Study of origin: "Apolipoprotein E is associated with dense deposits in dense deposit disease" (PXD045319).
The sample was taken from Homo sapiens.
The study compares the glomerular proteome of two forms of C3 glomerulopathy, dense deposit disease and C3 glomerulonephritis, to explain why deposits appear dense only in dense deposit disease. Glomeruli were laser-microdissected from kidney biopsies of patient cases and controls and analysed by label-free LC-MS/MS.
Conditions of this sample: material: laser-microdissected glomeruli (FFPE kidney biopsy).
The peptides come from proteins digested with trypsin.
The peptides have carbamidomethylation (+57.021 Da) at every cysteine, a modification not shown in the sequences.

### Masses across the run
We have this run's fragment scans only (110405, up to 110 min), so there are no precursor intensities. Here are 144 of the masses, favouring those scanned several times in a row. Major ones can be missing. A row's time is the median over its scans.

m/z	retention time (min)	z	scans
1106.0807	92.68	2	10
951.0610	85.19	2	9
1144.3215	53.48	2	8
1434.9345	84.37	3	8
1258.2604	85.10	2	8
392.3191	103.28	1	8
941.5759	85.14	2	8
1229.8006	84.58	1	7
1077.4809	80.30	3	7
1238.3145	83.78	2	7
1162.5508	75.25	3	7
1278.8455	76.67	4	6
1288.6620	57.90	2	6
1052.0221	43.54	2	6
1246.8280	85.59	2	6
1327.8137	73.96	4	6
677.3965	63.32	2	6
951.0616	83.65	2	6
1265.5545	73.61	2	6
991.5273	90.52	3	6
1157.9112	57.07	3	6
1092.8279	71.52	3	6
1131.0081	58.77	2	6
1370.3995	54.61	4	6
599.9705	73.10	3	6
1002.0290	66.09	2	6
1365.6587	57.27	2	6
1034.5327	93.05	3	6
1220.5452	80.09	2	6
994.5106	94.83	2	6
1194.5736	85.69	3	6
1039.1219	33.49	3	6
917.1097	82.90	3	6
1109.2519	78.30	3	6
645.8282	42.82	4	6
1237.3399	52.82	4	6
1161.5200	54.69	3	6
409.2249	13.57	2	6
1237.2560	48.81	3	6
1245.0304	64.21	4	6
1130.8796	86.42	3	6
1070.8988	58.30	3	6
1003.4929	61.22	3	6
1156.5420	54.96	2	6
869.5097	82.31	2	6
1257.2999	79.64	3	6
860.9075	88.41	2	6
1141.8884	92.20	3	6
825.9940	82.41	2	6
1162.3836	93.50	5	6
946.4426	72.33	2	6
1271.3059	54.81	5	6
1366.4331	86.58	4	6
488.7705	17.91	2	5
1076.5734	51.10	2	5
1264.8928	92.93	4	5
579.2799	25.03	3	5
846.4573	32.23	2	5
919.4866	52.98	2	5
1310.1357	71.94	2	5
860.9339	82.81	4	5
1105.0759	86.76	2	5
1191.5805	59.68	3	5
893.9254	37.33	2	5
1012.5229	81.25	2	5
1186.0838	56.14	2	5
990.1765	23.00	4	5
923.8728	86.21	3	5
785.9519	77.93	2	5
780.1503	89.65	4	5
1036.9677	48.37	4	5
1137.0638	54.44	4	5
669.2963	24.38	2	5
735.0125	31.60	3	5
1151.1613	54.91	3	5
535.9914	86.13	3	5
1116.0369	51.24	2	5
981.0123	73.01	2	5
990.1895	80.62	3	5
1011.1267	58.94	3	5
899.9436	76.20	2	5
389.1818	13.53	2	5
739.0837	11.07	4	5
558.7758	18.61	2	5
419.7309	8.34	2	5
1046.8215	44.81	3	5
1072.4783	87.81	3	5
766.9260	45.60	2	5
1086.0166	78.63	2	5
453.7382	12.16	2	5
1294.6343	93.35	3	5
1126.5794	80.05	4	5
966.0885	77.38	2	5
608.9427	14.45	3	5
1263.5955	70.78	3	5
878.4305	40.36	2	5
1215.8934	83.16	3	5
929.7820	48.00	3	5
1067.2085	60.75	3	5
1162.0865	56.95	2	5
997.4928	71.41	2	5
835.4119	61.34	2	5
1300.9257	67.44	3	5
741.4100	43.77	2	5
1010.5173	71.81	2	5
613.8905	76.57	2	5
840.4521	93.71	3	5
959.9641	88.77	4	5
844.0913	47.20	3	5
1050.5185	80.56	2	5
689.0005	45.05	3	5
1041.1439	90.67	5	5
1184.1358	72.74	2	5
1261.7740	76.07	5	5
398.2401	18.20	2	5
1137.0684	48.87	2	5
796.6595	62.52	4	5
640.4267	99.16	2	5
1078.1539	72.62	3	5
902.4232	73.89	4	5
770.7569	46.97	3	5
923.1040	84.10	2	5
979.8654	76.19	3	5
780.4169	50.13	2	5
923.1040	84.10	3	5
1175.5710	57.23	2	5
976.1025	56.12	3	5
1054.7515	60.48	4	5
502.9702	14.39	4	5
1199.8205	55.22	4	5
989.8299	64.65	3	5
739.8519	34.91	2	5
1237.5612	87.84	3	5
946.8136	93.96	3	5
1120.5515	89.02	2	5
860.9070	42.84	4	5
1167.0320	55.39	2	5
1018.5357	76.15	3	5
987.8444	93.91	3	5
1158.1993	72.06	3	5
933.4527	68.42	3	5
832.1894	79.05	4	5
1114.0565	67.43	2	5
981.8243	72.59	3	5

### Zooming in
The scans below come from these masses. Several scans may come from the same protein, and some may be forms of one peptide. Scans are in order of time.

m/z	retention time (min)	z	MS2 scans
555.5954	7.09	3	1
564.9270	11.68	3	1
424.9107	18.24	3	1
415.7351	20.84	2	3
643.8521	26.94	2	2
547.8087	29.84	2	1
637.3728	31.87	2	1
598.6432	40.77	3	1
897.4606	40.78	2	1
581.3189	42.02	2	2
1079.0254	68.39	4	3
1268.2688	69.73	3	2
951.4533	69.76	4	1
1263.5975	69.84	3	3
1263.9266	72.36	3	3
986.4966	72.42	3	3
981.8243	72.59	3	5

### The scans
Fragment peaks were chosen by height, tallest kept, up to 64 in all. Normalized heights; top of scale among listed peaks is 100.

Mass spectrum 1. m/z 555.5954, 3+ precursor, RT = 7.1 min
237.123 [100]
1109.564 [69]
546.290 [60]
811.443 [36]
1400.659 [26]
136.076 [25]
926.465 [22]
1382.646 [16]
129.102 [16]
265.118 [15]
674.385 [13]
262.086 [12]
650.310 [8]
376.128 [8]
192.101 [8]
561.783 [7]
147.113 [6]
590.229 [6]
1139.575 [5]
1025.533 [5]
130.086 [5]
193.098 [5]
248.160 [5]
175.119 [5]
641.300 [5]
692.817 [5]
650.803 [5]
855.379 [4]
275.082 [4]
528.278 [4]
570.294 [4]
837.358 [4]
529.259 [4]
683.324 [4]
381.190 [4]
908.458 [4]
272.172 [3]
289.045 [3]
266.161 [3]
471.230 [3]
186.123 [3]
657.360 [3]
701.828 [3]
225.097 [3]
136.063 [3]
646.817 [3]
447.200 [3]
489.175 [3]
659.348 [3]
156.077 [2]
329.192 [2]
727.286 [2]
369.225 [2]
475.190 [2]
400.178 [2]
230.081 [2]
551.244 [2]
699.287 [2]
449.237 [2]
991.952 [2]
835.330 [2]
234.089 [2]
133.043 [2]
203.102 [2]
Fragment annotation: 147.113 = y1 +K; 248.160 = y2 +T; 449.237 = y4 +SN; 546.290 = y5 +P; 674.385 = y6 +K; 811.443 = y7 +H; 926.465 = y8 +D; 1025.533 = y9 +V; 1139.575 = y10 +N; 570.294 = y10^2+; 650.310 = y11^2+ +C; 1400.659 = y12 +T; 265.118 = b2 +TY; 129.102 = y1-H2O; 130.086 = y1-NH3; 528.278 = y5-H2O; 529.259 = y5-NH3; 657.360 = y6-NH3; 908.458 = y8-H2O; 561.783 = y10-NH3^2+; 641.300 = y11-H2O^2+; 1382.646 = y12-H2O; 551.244 = b9-H2O^2+; 237.123 = a2; 234.089 = internal TC-CO; 262.086 = internal TC; 266.161 = internal HK; 275.082 = internal CN; 376.128 = internal TCN; 381.190 = internal DHK; 489.175 = internal CNVD; 133.043 = Imm-C(cam); 136.076 = Imm-Y
Plausible peptides:
* TYTCNVDHKPSNTK | 99%
From: Immunoglobulin heavy constant gamma 4 (IGHG4, P01861) (or a close relative)

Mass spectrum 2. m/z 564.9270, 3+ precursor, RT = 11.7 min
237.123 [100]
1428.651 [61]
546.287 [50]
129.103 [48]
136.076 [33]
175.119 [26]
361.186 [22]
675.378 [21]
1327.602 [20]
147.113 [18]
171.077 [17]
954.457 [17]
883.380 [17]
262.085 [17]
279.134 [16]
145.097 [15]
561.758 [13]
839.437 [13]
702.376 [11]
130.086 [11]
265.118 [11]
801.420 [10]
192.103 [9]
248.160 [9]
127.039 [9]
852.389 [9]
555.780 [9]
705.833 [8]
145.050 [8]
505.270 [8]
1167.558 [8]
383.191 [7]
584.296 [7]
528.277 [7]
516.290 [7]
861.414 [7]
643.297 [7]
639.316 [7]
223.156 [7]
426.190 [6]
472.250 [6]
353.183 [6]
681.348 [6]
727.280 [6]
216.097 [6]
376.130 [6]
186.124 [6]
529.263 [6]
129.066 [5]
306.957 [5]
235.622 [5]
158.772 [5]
Relative to scan 1, this peptide measures about 27.99 Da heavier. The peaks in common include that scan's b2, y1, y2 and y5. Shifted by that mass, divided by the ion's charge: scan 1's y6 to 702.376, y7 to 839.437, y8 to 954.457, y10^2+ to 584.296, y12 to 1428.651.
Fragment annotation: 147.113 = y1 +K; 248.160 = y2 +T; 546.287 = y5 +PSN; 702.376 = y6 +K[Formyl]; 839.437 = y7 +H; 954.457 = y8 +D; 584.296 = y10^2+ +NV; 1327.602 = y11 +C; 1428.651 = y12 +T; 265.118 = b2 +TY; 129.103 = y1-H2O; 130.086 = y1-NH3; 528.277 = y5-H2O; 529.263 = y5-NH3; 237.123 = a2; 216.097 = internal NT; 262.085 = internal TC; 376.130 = internal TCN; 136.076 = Imm-Y
Plausible peptides:
* TYTCNVDHK[Formyl]PSNTK | 90%
From: Immunoglobulin heavy constant gamma 4 (IGHG4, P01861) (or a close relative)

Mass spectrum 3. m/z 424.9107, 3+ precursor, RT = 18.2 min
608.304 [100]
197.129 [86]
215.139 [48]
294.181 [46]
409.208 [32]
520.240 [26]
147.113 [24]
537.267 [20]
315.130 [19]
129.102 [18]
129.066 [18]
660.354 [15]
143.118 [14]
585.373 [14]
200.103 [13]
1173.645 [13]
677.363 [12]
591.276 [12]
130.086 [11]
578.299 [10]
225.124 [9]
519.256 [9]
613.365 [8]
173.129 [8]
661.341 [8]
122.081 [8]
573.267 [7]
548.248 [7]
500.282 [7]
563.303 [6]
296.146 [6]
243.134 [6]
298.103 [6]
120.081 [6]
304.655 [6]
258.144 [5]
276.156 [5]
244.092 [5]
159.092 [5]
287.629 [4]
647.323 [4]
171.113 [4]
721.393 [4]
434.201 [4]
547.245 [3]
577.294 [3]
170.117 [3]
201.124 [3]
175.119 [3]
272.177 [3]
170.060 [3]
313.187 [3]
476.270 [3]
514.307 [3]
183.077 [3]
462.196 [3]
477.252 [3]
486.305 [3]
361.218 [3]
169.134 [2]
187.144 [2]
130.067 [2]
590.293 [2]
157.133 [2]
Fragment annotation: 147.113 = y1 +K; 276.156 = y2 +E; 476.270 = y4 +SI; 563.303 = y5 +S; 660.354 = y6 +P; 1173.645 = y11; 500.282 = b5; 613.365 = b6 +L; 129.102 = y1-H2O; 130.086 = y1-NH3; 258.144 = y2-H2O; 130.067 = y2-NH3^2+; 585.373 = a6
Plausible peptides:
* VSNK[Methyl]GLPSSIEK | 35%
From: Immunoglobulin heavy constant gamma 4 (IGHG4, P01861), if the peptide is right

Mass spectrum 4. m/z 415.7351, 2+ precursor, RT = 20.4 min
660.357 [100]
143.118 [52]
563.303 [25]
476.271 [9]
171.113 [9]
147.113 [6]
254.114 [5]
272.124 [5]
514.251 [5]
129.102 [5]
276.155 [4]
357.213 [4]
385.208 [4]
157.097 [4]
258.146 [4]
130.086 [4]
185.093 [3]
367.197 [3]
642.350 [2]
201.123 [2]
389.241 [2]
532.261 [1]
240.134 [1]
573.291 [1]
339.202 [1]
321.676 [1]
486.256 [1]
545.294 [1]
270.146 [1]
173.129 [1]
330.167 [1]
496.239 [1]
Fragment annotation: 147.113 = y1 +K; 276.155 = y2 +E; 389.241 = y3 +I; 476.271 = y4 +S; 563.303 = y5 +S; 660.357 = y6 +P; 171.113 = b2 +GL; 129.102 = y1-H2O; 130.086 = y1-NH3; 258.146 = y2-H2O; 545.294 = y5-H2O; 642.350 = y6-H2O; 321.676 = y6-H2O^2+; 143.118 = a2; 157.097 = internal PS-CO; 173.129 = internal SI-CO; 185.093 = internal PS; 201.123 = internal SI; 254.114 = internal PSS-H2O; 272.124 = internal PSS; 330.167 = internal SIE; 385.208 = internal LPSS; 514.251 = internal PSSIE
Plausible peptides:
* GLPSSIEK | 99%
From: Immunoglobulin heavy constant gamma 4 (IGHG4, P01861)

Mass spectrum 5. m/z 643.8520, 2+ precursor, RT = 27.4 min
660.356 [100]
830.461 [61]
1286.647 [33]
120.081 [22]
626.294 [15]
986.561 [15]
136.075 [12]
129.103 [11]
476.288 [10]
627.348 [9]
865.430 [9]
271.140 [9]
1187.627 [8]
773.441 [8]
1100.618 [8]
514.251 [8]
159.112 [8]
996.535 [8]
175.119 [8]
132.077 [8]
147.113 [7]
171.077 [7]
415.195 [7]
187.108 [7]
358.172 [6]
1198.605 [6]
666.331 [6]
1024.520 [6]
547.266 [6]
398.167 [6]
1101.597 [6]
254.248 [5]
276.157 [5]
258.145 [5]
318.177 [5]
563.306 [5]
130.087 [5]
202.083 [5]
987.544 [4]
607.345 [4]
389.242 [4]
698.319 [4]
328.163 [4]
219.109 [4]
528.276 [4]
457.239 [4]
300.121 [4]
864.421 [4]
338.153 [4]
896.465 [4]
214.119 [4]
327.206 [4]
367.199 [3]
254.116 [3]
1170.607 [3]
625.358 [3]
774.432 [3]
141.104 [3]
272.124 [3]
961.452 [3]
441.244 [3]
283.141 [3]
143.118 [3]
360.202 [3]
Relative to scan 4, this peptide measures about 456.23 Da heavier. Shared peaks include scan 4's y1, y2, y3, y5 and y6. Shifted by that mass: scan 4's b2 to 627.348 (b6 here).
Fragment annotation: 147.113 = y1 +K; 276.157 = y2 +E; 389.242 = y3 +I; 563.306 = y5 +SS; 660.356 = y6 +P; 773.441 = y7 +L; 830.461 = y8 +G; 986.561 = y9 +K[Formyl]; 1187.627 = y11 +SN; 187.108 = b2 +VS; 457.239 = b4 +NK[Formyl]; 627.348 = b6 +GL; 129.103 = y1-H2O; 130.087 = y1-NH3; 258.145 = y2-H2O; 1170.607 = y11-NH3; 283.141 = b3-H2O; 159.112 = a2; 202.083 = internal SN; 214.119 = internal K[Formyl]G; 254.116 = internal PSS-H2O; 271.140 = internal NK[Formyl]; 272.124 = internal PSS; 327.206 = internal K[Formyl]GL; 328.163 = internal NK[Formyl]G; 358.172 = internal SNK[Formyl]; 415.195 = internal SNK[Formyl]G; 441.244 = internal NK[Formyl]GL; 514.251 = internal PSSIE
Plausible peptides:
* VSNK[Formyl]GLPSSIEK | 90%
From: Immunoglobulin heavy constant gamma 4 (IGHG4, P01861)

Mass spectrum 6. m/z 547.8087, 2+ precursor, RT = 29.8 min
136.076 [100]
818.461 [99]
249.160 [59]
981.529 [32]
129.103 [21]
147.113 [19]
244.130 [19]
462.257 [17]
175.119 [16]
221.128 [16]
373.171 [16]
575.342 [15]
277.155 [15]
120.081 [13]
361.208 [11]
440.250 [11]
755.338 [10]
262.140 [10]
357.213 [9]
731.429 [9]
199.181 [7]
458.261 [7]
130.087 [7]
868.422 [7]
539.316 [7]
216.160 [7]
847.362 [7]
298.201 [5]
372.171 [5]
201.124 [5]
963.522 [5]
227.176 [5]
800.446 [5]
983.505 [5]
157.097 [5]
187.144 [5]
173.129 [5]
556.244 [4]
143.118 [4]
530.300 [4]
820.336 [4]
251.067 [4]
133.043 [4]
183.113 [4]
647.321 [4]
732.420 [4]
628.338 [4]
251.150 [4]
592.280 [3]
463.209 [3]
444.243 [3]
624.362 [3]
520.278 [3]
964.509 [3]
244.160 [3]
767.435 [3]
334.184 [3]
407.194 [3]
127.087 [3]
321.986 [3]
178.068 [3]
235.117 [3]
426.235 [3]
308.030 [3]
Fragment annotation: 147.113 = y1 +K; 262.140 = y2 +D; 361.208 = y3 +V; 462.257 = y4 +T; 575.342 = y5 +L; 731.429 = y6 +R; 818.461 = y7 +S; 981.529 = y8 +Y; 277.155 = b2 +LY; 520.278 = b4 +SR; 129.103 = y1-H2O; 130.087 = y1-NH3; 244.130 = y2-H2O; 444.243 = y4-H2O; 357.213 = y6-H2O^2+; 963.522 = y8-H2O; 964.509 = y8-NH3; 249.160 = a2; 173.129 = internal TV-CO; 183.113 = internal TV-H2O; 201.124 = internal TV; 136.076 = Imm-Y
Plausible peptides:
* LYSRLTVDK | 90%
From: Immunoglobulin heavy constant gamma 4 (IGHG4, P01861)

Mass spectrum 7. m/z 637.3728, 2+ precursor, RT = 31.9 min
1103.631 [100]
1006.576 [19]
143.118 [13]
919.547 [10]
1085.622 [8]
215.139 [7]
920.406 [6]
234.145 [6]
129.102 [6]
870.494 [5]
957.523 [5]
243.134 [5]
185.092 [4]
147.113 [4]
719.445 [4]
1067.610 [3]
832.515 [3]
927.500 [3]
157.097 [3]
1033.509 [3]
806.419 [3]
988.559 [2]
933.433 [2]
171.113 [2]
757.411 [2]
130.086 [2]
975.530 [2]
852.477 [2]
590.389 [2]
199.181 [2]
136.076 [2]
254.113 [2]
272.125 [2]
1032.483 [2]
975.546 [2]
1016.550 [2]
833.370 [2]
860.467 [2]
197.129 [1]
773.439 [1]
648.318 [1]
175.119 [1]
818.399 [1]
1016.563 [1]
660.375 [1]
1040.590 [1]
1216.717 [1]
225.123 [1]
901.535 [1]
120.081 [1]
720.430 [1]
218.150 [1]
Against scan 4, the neutral mass is about 443.28 Da heavier. Recurring here: that scan's b2 and y1. Moved by the same mass: scan 4's y3 to 832.515 (y7 here), y4 to 919.547 (y8 here), y5 to 1006.576 (y9 here), y6 to 1103.631 (y10 here).
Fragment annotation: 147.113 = y1 +K; 234.145 = y2 +S; 590.389 = y5 +K[Methyl]TI; 832.515 = y7 +IE; 919.547 = y8 +S; 1006.576 = y9 +S; 1103.631 = y10 +P; 1216.717 = y11 +L; 171.113 = b2 +GL; 1040.590 = b10; 129.102 = y1-H2O; 130.086 = y1-NH3; 901.535 = y8-H2O; 988.559 = y9-H2O; 1085.622 = y10-H2O; 143.118 = a2; 157.097 = internal PS-CO; 185.092 = internal PS; 197.129 = internal TI-H2O; 215.139 = internal TI; 225.123 = internal IE-H2O; 243.134 = internal IE; 254.113 = internal PSS-H2O; 272.125 = internal PSS
Plausible peptides:
* GLPSSIEK[Methyl]TISK | 85%
From: Immunoglobulin heavy constant gamma 4 (IGHG4, P01861)

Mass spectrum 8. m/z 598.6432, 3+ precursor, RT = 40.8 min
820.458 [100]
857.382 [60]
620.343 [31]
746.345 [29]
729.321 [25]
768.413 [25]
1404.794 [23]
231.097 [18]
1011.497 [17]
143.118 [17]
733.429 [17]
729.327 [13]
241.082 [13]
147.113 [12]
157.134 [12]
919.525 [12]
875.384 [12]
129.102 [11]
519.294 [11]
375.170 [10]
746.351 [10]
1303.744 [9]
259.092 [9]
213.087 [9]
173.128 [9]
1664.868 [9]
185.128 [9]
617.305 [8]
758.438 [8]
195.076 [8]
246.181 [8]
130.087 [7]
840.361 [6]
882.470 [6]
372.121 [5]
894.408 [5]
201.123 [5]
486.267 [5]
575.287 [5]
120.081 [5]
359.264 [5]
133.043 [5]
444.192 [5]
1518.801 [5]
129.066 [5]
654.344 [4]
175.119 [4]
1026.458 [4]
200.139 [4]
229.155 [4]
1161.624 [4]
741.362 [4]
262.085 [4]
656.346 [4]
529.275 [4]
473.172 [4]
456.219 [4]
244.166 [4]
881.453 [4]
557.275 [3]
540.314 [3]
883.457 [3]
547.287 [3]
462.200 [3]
Fragment annotation: 147.113 = y1 +K; 246.181 = y2 +V; 359.264 = y3 +L; 519.294 = y4 +C; 620.343 = y5 +T; 733.429 = y6 +L; 820.458 = y7 +S; 919.525 = y8 +V; 1161.624 = y10 +NQ; 1303.744 = y11 +K[Methyl]; 1404.794 = y12 +T; 768.413 = y13^2+ +M; 1664.868 = y14 +E; 259.092 = b2 +EE; 875.384 = b7; 129.102 = y1-H2O; 130.087 = y1-NH3; 229.155 = y2-NH3; 1518.801 = y13-NH3; 241.082 = b2-H2O; 372.121 = b3-H2O; 473.172 = b4-H2O; 729.321 = b6-H2O; 857.382 = b7-H2O; 231.097 = a2; 173.128 = internal SL-CO; 201.123 = internal SL; 244.166 = internal TK[Methyl]; 262.085 = internal TC; 375.170 = internal LTC; 462.200 = internal SLTC; 486.267 = internal TK[Methyl]NQ; 133.043 = Imm-C(cam)
Plausible peptides:
* EEMTK[Methyl]NQVSLTCLVK | 90%
From: Immunoglobulin heavy constant gamma 4 (IGHG4, P01861) (or a close relative)

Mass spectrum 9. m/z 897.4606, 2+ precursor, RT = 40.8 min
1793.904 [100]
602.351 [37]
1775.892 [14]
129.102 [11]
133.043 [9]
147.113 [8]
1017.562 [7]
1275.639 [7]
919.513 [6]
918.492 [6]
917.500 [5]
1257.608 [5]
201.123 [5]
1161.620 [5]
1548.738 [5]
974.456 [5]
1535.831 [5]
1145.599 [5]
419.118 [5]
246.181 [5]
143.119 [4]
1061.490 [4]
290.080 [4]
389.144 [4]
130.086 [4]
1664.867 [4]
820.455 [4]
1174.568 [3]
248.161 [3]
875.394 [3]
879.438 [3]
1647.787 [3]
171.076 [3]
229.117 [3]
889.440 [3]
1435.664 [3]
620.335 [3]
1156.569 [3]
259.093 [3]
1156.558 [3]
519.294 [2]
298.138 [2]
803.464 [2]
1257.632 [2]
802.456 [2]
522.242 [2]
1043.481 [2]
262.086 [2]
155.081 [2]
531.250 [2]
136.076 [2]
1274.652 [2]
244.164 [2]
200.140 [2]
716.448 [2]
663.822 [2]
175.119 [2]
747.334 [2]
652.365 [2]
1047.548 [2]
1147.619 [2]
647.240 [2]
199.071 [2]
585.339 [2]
Same neutral mass as scan 8, in a different charge state and at about the same time. The peaks in common include that scan's y1, y2, y4, y5, y7, y8, y10 and y14.
Fragment annotation: 147.113 = y1 +K; 246.181 = y2 +V; 519.294 = y4 +CL; 620.335 = y5 +T; 820.455 = y7 +SL; 919.513 = y8 +V; 1161.620 = y10 +NQ; 652.365 = y11^2+ +K[Methyl]; 1535.831 = y13 +MT; 1664.867 = y14 +E; 259.093 = b2 +EE; 747.334 = b6; 875.394 = b7 +Q; 974.456 = b8 +V; 1061.490 = b9 +S; 531.250 = b9^2+; 1174.568 = b10 +L; 1275.639 = b11 +T; 1435.664 = b12 +C; 1548.738 = b13 +L; 1647.787 = b14 +V; 129.102 = y1-H2O; 130.086 = y1-NH3; 802.456 = y7-H2O; 1043.481 = b9-H2O; 522.242 = b9-H2O^2+; 1156.569 = b10-H2O; 1257.608 = b11-H2O; 1793.904 = precursor; 133.043 = Imm-C(cam); 803.464 = y7-H2O M+1
Plausible peptides:
* EEMTK[Methyl]NQVSLTCLVK | 90%
From: Immunoglobulin heavy constant gamma 4 (IGHG4, P01861) (or a close relative)

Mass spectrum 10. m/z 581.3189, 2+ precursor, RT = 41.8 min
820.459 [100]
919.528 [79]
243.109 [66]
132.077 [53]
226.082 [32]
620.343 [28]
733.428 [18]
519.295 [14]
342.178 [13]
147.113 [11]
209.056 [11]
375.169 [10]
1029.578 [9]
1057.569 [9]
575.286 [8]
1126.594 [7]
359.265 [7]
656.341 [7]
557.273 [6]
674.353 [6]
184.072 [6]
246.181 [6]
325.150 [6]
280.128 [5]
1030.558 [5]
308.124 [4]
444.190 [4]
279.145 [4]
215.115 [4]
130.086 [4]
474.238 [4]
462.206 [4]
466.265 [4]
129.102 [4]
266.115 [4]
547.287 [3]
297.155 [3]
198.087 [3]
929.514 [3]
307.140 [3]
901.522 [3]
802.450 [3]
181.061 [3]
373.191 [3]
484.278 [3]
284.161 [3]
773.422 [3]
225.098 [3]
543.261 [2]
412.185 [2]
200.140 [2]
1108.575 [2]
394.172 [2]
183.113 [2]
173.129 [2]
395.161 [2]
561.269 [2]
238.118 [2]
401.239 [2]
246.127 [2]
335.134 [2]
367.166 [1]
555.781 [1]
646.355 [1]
Relative to scan 9, the neutral mass is about 632.28 Da lighter. The peaks in common include that scan's y1, y2, y4, y5, y7 and y8. Moved by the same mass: that scan's b7 to 243.109 (b2 here), b8 to 342.178 (b3 here).
Fragment annotation: 147.113 = y1 +K; 246.181 = y2 +V; 359.265 = y3 +L; 519.295 = y4 +C; 620.343 = y5 +T; 733.428 = y6 +L; 820.459 = y7 +S; 919.528 = y8 +V; 243.109 = b2 +NQ; 342.178 = b3 +V; 129.102 = y1-H2O; 130.086 = y1-NH3; 802.450 = y7-H2O; 901.522 = y8-H2O; 1029.578 = y9-H2O; 1030.558 = y9-NH3; 225.098 = b2-H2O; 226.082 = b2-NH3; 325.150 = b3-NH3; 412.185 = b4-NH3; 215.115 = a2; 373.191 = internal CLV; 375.169 = internal LTC; 401.239 = internal VSLT; 474.238 = internal TCLV
Plausible peptides:
* NQVSLTCLVK | 99%
From: Immunoglobulin heavy constant gamma 4 (IGHG4, P01861) (or a close relative)

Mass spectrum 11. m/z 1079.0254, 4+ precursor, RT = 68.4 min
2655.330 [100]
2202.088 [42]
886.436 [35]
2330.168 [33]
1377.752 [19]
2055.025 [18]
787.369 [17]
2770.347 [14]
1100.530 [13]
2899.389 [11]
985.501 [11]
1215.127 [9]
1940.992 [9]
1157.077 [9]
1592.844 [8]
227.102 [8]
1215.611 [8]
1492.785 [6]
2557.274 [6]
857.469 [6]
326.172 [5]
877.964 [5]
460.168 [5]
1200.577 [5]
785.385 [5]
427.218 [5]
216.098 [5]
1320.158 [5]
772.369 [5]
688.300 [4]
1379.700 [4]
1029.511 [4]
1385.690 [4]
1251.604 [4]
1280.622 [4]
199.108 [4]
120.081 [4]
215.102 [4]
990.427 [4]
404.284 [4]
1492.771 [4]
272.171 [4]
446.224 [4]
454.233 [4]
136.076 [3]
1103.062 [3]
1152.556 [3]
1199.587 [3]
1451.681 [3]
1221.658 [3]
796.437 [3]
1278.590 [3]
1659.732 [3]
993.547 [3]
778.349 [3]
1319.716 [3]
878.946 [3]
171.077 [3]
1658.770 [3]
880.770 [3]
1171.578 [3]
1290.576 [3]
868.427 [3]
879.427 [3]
Fragment annotation: 272.171 = y2 +PR; 993.547 = y8; 1221.658 = y10 +EV; 1377.752 = y12 +GV; 1492.785 = y13 +D; 796.437 = y14^2+ +V; 877.964 = y15^2+ +Y; 1940.992 = y16 +W; 2055.025 = y17 +N; 2202.088 = y18 +F; 2330.168 = y19 +Q; 1215.127 = y20^2+ +V; 2655.330 = y22 +PE; 2770.347 = y23 +D; 1385.690 = y23^2+; 2899.389 = y24 +E; 199.108 = b2 +TP; 427.218 = b4 +EV; 688.300 = b6 +TC; 787.369 = b7 +V; 886.436 = b8 +V; 985.501 = b9 +V; 1100.530 = b10 +D; 1199.587 = b11 +V; 1658.770 = b15; 1157.077 = y19-NH3^2+; 868.427 = b8-H2O; 215.102 = internal VD; 216.098 = internal SQ; 227.102 = internal PE; 326.172 = internal PEV; 460.168 = internal SQED; 120.081 = Imm-F; 136.076 = Imm-Y
Plausible peptides:
* TPEVTCVVVDVSQEDPEVQFNWYVDGVEVHNAK[Acetyl]TKPR | 45%
* TPEVTCVVVDVSQEDPEVQFNWYVDGVEVHNAKTK[Acetyl]PR | 40%
Positional isomers that this scan does not fully resolve.
From: Immunoglobulin heavy constant gamma 4 (IGHG4, P01861)

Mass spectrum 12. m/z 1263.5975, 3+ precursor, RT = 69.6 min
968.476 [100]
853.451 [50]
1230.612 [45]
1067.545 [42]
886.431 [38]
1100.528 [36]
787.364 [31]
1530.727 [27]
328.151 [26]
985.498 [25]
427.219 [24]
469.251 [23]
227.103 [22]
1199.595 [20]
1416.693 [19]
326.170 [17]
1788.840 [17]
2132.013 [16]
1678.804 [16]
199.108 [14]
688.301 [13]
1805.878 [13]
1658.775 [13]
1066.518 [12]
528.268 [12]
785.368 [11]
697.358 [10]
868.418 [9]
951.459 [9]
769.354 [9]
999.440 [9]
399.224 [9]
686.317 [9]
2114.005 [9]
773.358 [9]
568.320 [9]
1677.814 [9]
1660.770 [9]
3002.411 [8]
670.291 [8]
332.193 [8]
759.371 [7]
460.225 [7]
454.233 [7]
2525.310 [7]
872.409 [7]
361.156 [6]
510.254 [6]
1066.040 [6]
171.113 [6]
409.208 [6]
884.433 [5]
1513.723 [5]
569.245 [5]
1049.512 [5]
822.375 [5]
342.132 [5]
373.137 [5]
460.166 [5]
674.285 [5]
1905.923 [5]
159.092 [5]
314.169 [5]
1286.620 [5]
Fragment annotation: 332.193 = y3 +NAK; 469.251 = y4 +H; 568.320 = y5 +V; 697.358 = y6 +E; 853.451 = y8 +GV; 968.476 = y9 +D; 1067.545 = y10 +V; 1230.612 = y11 +Y; 1416.693 = y12 +W; 1530.727 = y13 +N; 1677.814 = y14 +F; 1805.878 = y15 +Q; 3002.411 = y26; 199.108 = b2 +TP; 328.151 = b3 +E; 427.219 = b4 +V; 528.268 = b5 +T; 688.301 = b6 +C; 787.364 = b7 +V; 886.431 = b8 +V; 985.498 = b9 +V; 1100.528 = b10 +D; 1199.595 = b11 +V; 1286.620 = b12 +S; 1658.775 = b15 +QED; 951.459 = y9-NH3; 1513.723 = y13-NH3; 1660.770 = y14-NH3; 1788.840 = y15-NH3; 2114.005 = y18-NH3; 409.208 = b4-H2O; 510.254 = b5-H2O; 670.291 = b6-H2O; 769.354 = b7-H2O; 868.418 = b8-H2O; 171.113 = a2; 399.224 = a4; 759.371 = a7; 227.103 = internal PE; 314.169 = internal VVD; 326.170 = internal PEV; 342.132 = internal EDP; 361.156 = internal VTC; 373.137 = internal QED; 460.166 = internal SQED; 460.225 = internal VTCV; 686.317 = internal PEVTCV; 159.092 = Imm-W; 1678.804 = y14 M+1
Plausible peptides:
* TPEVTCVVVDVSQEDPEVQFNWYVDGVEVHNAK | 99%
From: Immunoglobulin heavy constant gamma 4 (IGHG4, P01861)

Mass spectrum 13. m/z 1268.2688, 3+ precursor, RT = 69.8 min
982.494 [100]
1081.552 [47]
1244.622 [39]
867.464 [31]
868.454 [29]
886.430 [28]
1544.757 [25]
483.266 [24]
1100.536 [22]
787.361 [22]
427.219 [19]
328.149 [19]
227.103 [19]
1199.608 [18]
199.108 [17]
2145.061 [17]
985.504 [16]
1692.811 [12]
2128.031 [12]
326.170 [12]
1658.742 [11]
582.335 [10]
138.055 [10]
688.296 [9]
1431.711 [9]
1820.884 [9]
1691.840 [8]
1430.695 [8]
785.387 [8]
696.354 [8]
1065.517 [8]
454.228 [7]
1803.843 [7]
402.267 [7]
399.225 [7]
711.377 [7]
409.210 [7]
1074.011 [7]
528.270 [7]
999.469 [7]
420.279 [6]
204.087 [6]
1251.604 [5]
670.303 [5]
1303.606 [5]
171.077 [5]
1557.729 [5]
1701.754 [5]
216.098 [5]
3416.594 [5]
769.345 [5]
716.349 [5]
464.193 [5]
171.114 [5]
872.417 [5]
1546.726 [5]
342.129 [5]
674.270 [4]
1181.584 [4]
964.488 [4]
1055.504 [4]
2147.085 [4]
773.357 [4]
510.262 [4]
Fragment annotation: no assignments
Plausible peptides: no confident match

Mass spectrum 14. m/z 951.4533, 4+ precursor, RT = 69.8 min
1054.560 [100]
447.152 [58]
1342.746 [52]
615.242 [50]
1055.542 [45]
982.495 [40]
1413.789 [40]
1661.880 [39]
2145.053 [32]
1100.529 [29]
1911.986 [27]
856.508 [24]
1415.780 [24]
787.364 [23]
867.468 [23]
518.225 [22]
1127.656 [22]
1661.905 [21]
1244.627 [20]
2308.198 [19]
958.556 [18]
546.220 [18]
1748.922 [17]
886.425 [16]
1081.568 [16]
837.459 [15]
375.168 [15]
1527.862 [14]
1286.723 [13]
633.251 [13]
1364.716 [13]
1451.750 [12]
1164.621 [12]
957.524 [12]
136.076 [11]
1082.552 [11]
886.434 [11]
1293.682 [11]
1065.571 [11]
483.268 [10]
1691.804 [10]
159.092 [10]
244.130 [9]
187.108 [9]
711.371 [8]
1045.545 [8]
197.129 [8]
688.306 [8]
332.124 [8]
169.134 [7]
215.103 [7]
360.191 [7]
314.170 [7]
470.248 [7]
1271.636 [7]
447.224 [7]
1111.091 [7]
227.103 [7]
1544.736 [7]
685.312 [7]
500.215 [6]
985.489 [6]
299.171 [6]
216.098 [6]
Fragment annotation: 483.268 = y4; 711.371 = y6 +EV; 867.468 = y8 +GV; 982.495 = y9 +D; 1081.568 = y10 +V; 1244.627 = y11 +Y; 1544.736 = y13 +NW; 1691.804 = y14 +F; 2145.053 = y18; 688.306 = b6; 787.364 = b7 +V; 886.434 = b8 +V; 985.489 = b9 +V; 1100.529 = b10 +D; 314.170 = internal VVD; 136.076 = Imm-Y; 159.092 = Imm-W
Plausible peptides:
* TPEVTCVVVDVSQEDPEVQFNWYVDGVEVHNAK[Methyl] | 30%
From: Immunoglobulin heavy constant gamma 4 (IGHG4, P01861), if the peptide is right

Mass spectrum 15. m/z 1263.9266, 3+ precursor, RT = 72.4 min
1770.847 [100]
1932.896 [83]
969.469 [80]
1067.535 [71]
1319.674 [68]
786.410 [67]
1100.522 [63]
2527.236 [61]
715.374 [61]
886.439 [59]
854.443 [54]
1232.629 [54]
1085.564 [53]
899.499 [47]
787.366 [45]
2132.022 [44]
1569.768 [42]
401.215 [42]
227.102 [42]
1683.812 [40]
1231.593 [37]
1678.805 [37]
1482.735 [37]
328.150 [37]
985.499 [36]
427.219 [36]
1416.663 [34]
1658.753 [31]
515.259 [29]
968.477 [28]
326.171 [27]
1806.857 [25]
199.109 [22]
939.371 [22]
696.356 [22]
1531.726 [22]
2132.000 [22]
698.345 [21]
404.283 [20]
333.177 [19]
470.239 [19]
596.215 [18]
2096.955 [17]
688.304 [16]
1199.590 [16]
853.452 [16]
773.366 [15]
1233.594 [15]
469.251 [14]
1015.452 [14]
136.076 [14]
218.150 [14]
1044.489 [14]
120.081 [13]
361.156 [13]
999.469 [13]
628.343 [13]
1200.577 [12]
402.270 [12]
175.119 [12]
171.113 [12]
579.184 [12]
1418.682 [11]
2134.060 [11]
Against scan 12, this peptide measures about 0.99 Da heavier. Recurring here: that scan's b4, b6, b7, b8, b9, b10, b11 and b15. Shifted by that mass: that scan's y3 to 333.177, y4 to 470.239, y6 to 698.345, y8 to 854.443, y9 to 969.469.
Fragment annotation: 218.150 = y2 +AK; 333.177 = y3 +N[Deamidated]; 470.239 = y4 +H; 698.345 = y6 +EV; 854.443 = y8 +GV; 969.469 = y9 +D; 1231.593 = y11 +YV; 1531.726 = y13 +NW; 1678.805 = y14 +F; 1806.857 = y15 +Q; 2132.000 = y18 +PEV; 199.109 = b2 +TP; 328.150 = b3 +E; 427.219 = b4 +V; 688.304 = b6 +TC; 787.366 = b7 +V; 886.439 = b8 +V; 985.499 = b9 +V; 1100.522 = b10 +D; 1199.590 = b11 +V; 1658.753 = b15; 171.113 = a2; 326.171 = internal PEV; 361.156 = internal VTC; 120.081 = Imm-F; 136.076 = Imm-Y
Plausible peptides:
* TPEVTCVVVDVSQEDPEVQFNWYVDGVEVHN[Deamidated]AK | 98%
From: Immunoglobulin heavy constant gamma 4 (IGHG4, P01861)

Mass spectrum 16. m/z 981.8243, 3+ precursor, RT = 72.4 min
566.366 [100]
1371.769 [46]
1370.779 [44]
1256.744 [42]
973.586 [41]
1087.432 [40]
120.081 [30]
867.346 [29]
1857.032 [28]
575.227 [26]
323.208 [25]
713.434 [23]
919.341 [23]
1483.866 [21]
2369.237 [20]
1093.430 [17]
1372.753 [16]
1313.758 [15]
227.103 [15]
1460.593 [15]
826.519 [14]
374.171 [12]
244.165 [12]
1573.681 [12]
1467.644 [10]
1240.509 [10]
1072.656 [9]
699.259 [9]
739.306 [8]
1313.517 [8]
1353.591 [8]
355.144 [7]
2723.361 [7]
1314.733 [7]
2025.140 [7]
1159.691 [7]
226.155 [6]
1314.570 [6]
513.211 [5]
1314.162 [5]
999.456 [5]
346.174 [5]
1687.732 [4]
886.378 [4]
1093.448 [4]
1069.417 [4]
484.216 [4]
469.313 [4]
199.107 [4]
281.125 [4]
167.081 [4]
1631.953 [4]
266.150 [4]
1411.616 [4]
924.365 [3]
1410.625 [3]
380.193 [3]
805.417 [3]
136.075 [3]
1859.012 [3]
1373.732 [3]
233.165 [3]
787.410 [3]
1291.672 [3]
Fragment annotation: 244.165 = y2 +PK; 469.313 = y4 +PK; 566.366 = y5 +P; 713.434 = y6 +F; 826.519 = y7 +L; 973.586 = y8 +F; 1072.656 = y9 +V; 1159.691 = y10 +S; 1256.744 = y11 +P; 1313.758 = y12 +G; 1370.779 = y13 +G; 1483.866 = y14 +L; 1857.032 = y17 +PEF; 2369.237 = y22; 2723.361 = y25 +PPC; 575.227 = b5; 919.341 = b8 +PSC; 1087.432 = b10 +PA; 1313.517 = b12 +PE; 1460.593 = b13 +F; 1573.681 = b14 +L; 1687.732 = b16 +GG; 226.155 = y2-H2O; 1069.417 = b10-H2O; 199.107 = internal PE-CO; 227.103 = internal PE; 266.150 = internal PAP; 323.208 = internal PPK; 355.144 = internal PPC; 374.171 = internal PEF; 513.211 = internal PSCPA; 699.259 = internal PPCPSC; 120.081 = Imm-F; 136.075 = Imm-Y
Plausible peptides:
* YGPPCPSCPAPEFLGGPSVFLFPPKPK | 99%
From: Immunoglobulin heavy constant gamma 4 (IGHG4, P01861)

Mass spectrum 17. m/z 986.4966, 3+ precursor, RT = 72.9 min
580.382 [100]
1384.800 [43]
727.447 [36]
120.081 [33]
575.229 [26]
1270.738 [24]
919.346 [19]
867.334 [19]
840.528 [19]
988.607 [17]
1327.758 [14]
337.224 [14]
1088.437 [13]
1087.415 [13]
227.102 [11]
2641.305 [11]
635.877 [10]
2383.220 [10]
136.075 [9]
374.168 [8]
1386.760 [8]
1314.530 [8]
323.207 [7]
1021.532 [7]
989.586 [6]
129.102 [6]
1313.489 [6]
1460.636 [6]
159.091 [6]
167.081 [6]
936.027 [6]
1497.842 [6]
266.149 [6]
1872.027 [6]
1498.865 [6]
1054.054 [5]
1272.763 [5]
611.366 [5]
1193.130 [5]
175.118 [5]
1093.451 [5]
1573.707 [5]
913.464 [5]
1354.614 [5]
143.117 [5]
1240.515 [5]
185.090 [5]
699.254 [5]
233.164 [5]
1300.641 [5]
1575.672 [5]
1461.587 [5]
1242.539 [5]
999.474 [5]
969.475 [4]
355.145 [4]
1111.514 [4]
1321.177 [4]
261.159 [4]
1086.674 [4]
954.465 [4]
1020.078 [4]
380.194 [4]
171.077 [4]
Fragment annotation: 580.382 = y5; 727.447 = y6 +F; 840.528 = y7 +L; 1086.674 = y9 +VF; 1270.738 = y11 +PS; 635.877 = y11^2+; 1327.758 = y12 +G; 1384.800 = y13 +G; 936.027 = y17^2+; 1020.078 = y19^2+ +PA; 2383.220 = y22 +PSC; 575.229 = b5; 919.346 = b8 +PSC; 1087.415 = b10 +PA; 1573.707 = b14; 129.102 = y1-H2O; 167.081 = internal PS-H2O; 185.090 = internal PS; 227.102 = internal PE; 233.164 = internal FL-CO; 261.159 = internal FL; 266.149 = internal PAP; 337.224 = internal PPK[Methyl]; 355.145 = internal PPC; 374.168 = internal PEF; 120.081 = Imm-F; 136.075 = Imm-Y
Plausible peptides:
* YGPPCPSCPAPEFLGGPSVFLFPPK[Methyl]PK | 35%
From: Immunoglobulin heavy constant gamma 4 (IGHG4, P01861), if the peptide is right

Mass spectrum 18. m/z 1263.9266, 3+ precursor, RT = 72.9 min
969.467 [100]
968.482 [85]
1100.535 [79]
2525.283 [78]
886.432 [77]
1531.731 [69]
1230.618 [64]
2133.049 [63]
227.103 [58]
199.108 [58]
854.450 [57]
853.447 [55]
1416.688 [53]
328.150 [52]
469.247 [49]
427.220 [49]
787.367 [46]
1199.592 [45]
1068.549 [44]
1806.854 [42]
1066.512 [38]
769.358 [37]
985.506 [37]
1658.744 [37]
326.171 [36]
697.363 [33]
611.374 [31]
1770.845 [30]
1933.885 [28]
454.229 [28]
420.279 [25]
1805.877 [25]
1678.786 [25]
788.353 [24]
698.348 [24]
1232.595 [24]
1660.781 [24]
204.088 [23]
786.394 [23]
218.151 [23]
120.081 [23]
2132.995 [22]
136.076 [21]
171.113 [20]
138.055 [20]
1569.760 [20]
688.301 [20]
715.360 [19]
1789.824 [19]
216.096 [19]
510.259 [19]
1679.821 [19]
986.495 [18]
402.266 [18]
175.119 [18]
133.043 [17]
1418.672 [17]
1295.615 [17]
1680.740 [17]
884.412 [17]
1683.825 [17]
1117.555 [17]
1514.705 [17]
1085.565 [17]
Same precursor as scan 15. A modification may sit on another residue here, which would move the fragments between the two sites. Recurring here: scan 15's b9, b10, b11, b15, y2, y13, y14 and y15.
Fragment annotation: 218.151 = y2 +AK; 469.247 = y4 +HN; 697.363 = y6 +EV; 853.447 = y8 +GV; 968.482 = y9 +D; 1230.618 = y11 +YV; 1416.688 = y12 +W; 1531.731 = y13 +N[Deamidated]; 1678.786 = y14 +F; 1806.854 = y15 +Q; 1066.512 = y18^2+ +PEV; 199.108 = b2 +TP; 328.150 = b3 +E; 427.220 = b4 +V; 688.301 = b6 +TC; 787.367 = b7 +V; 886.432 = b8 +V; 985.506 = b9 +V; 1100.535 = b10 +D; 1199.592 = b11 +V; 1658.744 = b15; 1514.705 = y13-NH3; 1660.781 = y14-H2O; 1789.824 = y15-NH3; 510.259 = b5-H2O; 769.358 = b7-H2O; 171.113 = a2; 227.103 = internal PE; 326.171 = internal PEV; 454.229 = internal PEVQ; 120.081 = Imm-F; 133.043 = Imm-C(cam); 136.076 = Imm-Y; 854.450 = y8 M+1
Plausible peptides:
* TPEVTCVVVDVSQEDPEVQFN[Deamidated]WYVDGVEVHNAK | 98%
From: Immunoglobulin heavy constant gamma 4 (IGHG4, P01861)

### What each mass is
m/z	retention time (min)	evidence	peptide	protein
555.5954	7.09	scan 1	TYTCNVDHKPSNTK	IGHG4 (or a close relative)
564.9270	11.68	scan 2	TYTCNVDHK[Formyl]PSNTK	IGHG4 (or a close relative)
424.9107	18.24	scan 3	VSNK[Methyl]GLPSSIEK (only a guess)	IGHG4, if the peptide is right
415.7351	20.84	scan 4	GLPSSIEK	IGHG4
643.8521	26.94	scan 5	VSNK[Formyl]GLPSSIEK	IGHG4
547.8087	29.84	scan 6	LYSRLTVDK	IGHG4
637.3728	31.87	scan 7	GLPSSIEK[Methyl]TISK	IGHG4
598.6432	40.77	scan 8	EEMTK[Methyl]NQVSLTCLVK	IGHG4 (or a close relative)
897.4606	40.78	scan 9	EEMTK[Methyl]NQVSLTCLVK	IGHG4 (or a close relative)
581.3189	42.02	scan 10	NQVSLTCLVK	IGHG4 (or a close relative)
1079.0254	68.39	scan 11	TPEVTCVVVDVSQEDPEVQFNWYVDGVEVHNAK[Acetyl]TKPR (site uncertain)	IGHG4
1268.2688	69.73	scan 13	unknown	-
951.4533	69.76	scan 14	TPEVTCVVVDVSQEDPEVQFNWYVDGVEVHNAK[Methyl] (only a guess)	IGHG4, if the peptide is right
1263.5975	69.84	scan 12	TPEVTCVVVDVSQEDPEVQFNWYVDGVEVHNAK	IGHG4
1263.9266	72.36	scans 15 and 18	TPEVTCVVVDVSQEDPEVQFNWYVDGVEVHN[Deamidated]AK	IGHG4
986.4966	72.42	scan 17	YGPPCPSCPAPEFLGGPSVFLFPPK[Methyl]PK (only a guess)	IGHG4, if the peptide is right
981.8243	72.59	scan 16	YGPPCPSCPAPEFLGGPSVFLFPPKPK	IGHG4

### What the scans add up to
- Scans 1, 2, 4, 5, 6, 7, 8, 9, 10, 11, 12, 15, 16 and 18: 10 peptides of Immunoglobulin heavy constant gamma 4 (IGHG4, P01861). These scans cover residues 80-93, 102-128, 136-172, 203-218, 236-250 and 286-294 of its 396 residues. 3 of the peptides could also come from a close relative. Scans 3, 14 and 17 may belong here too.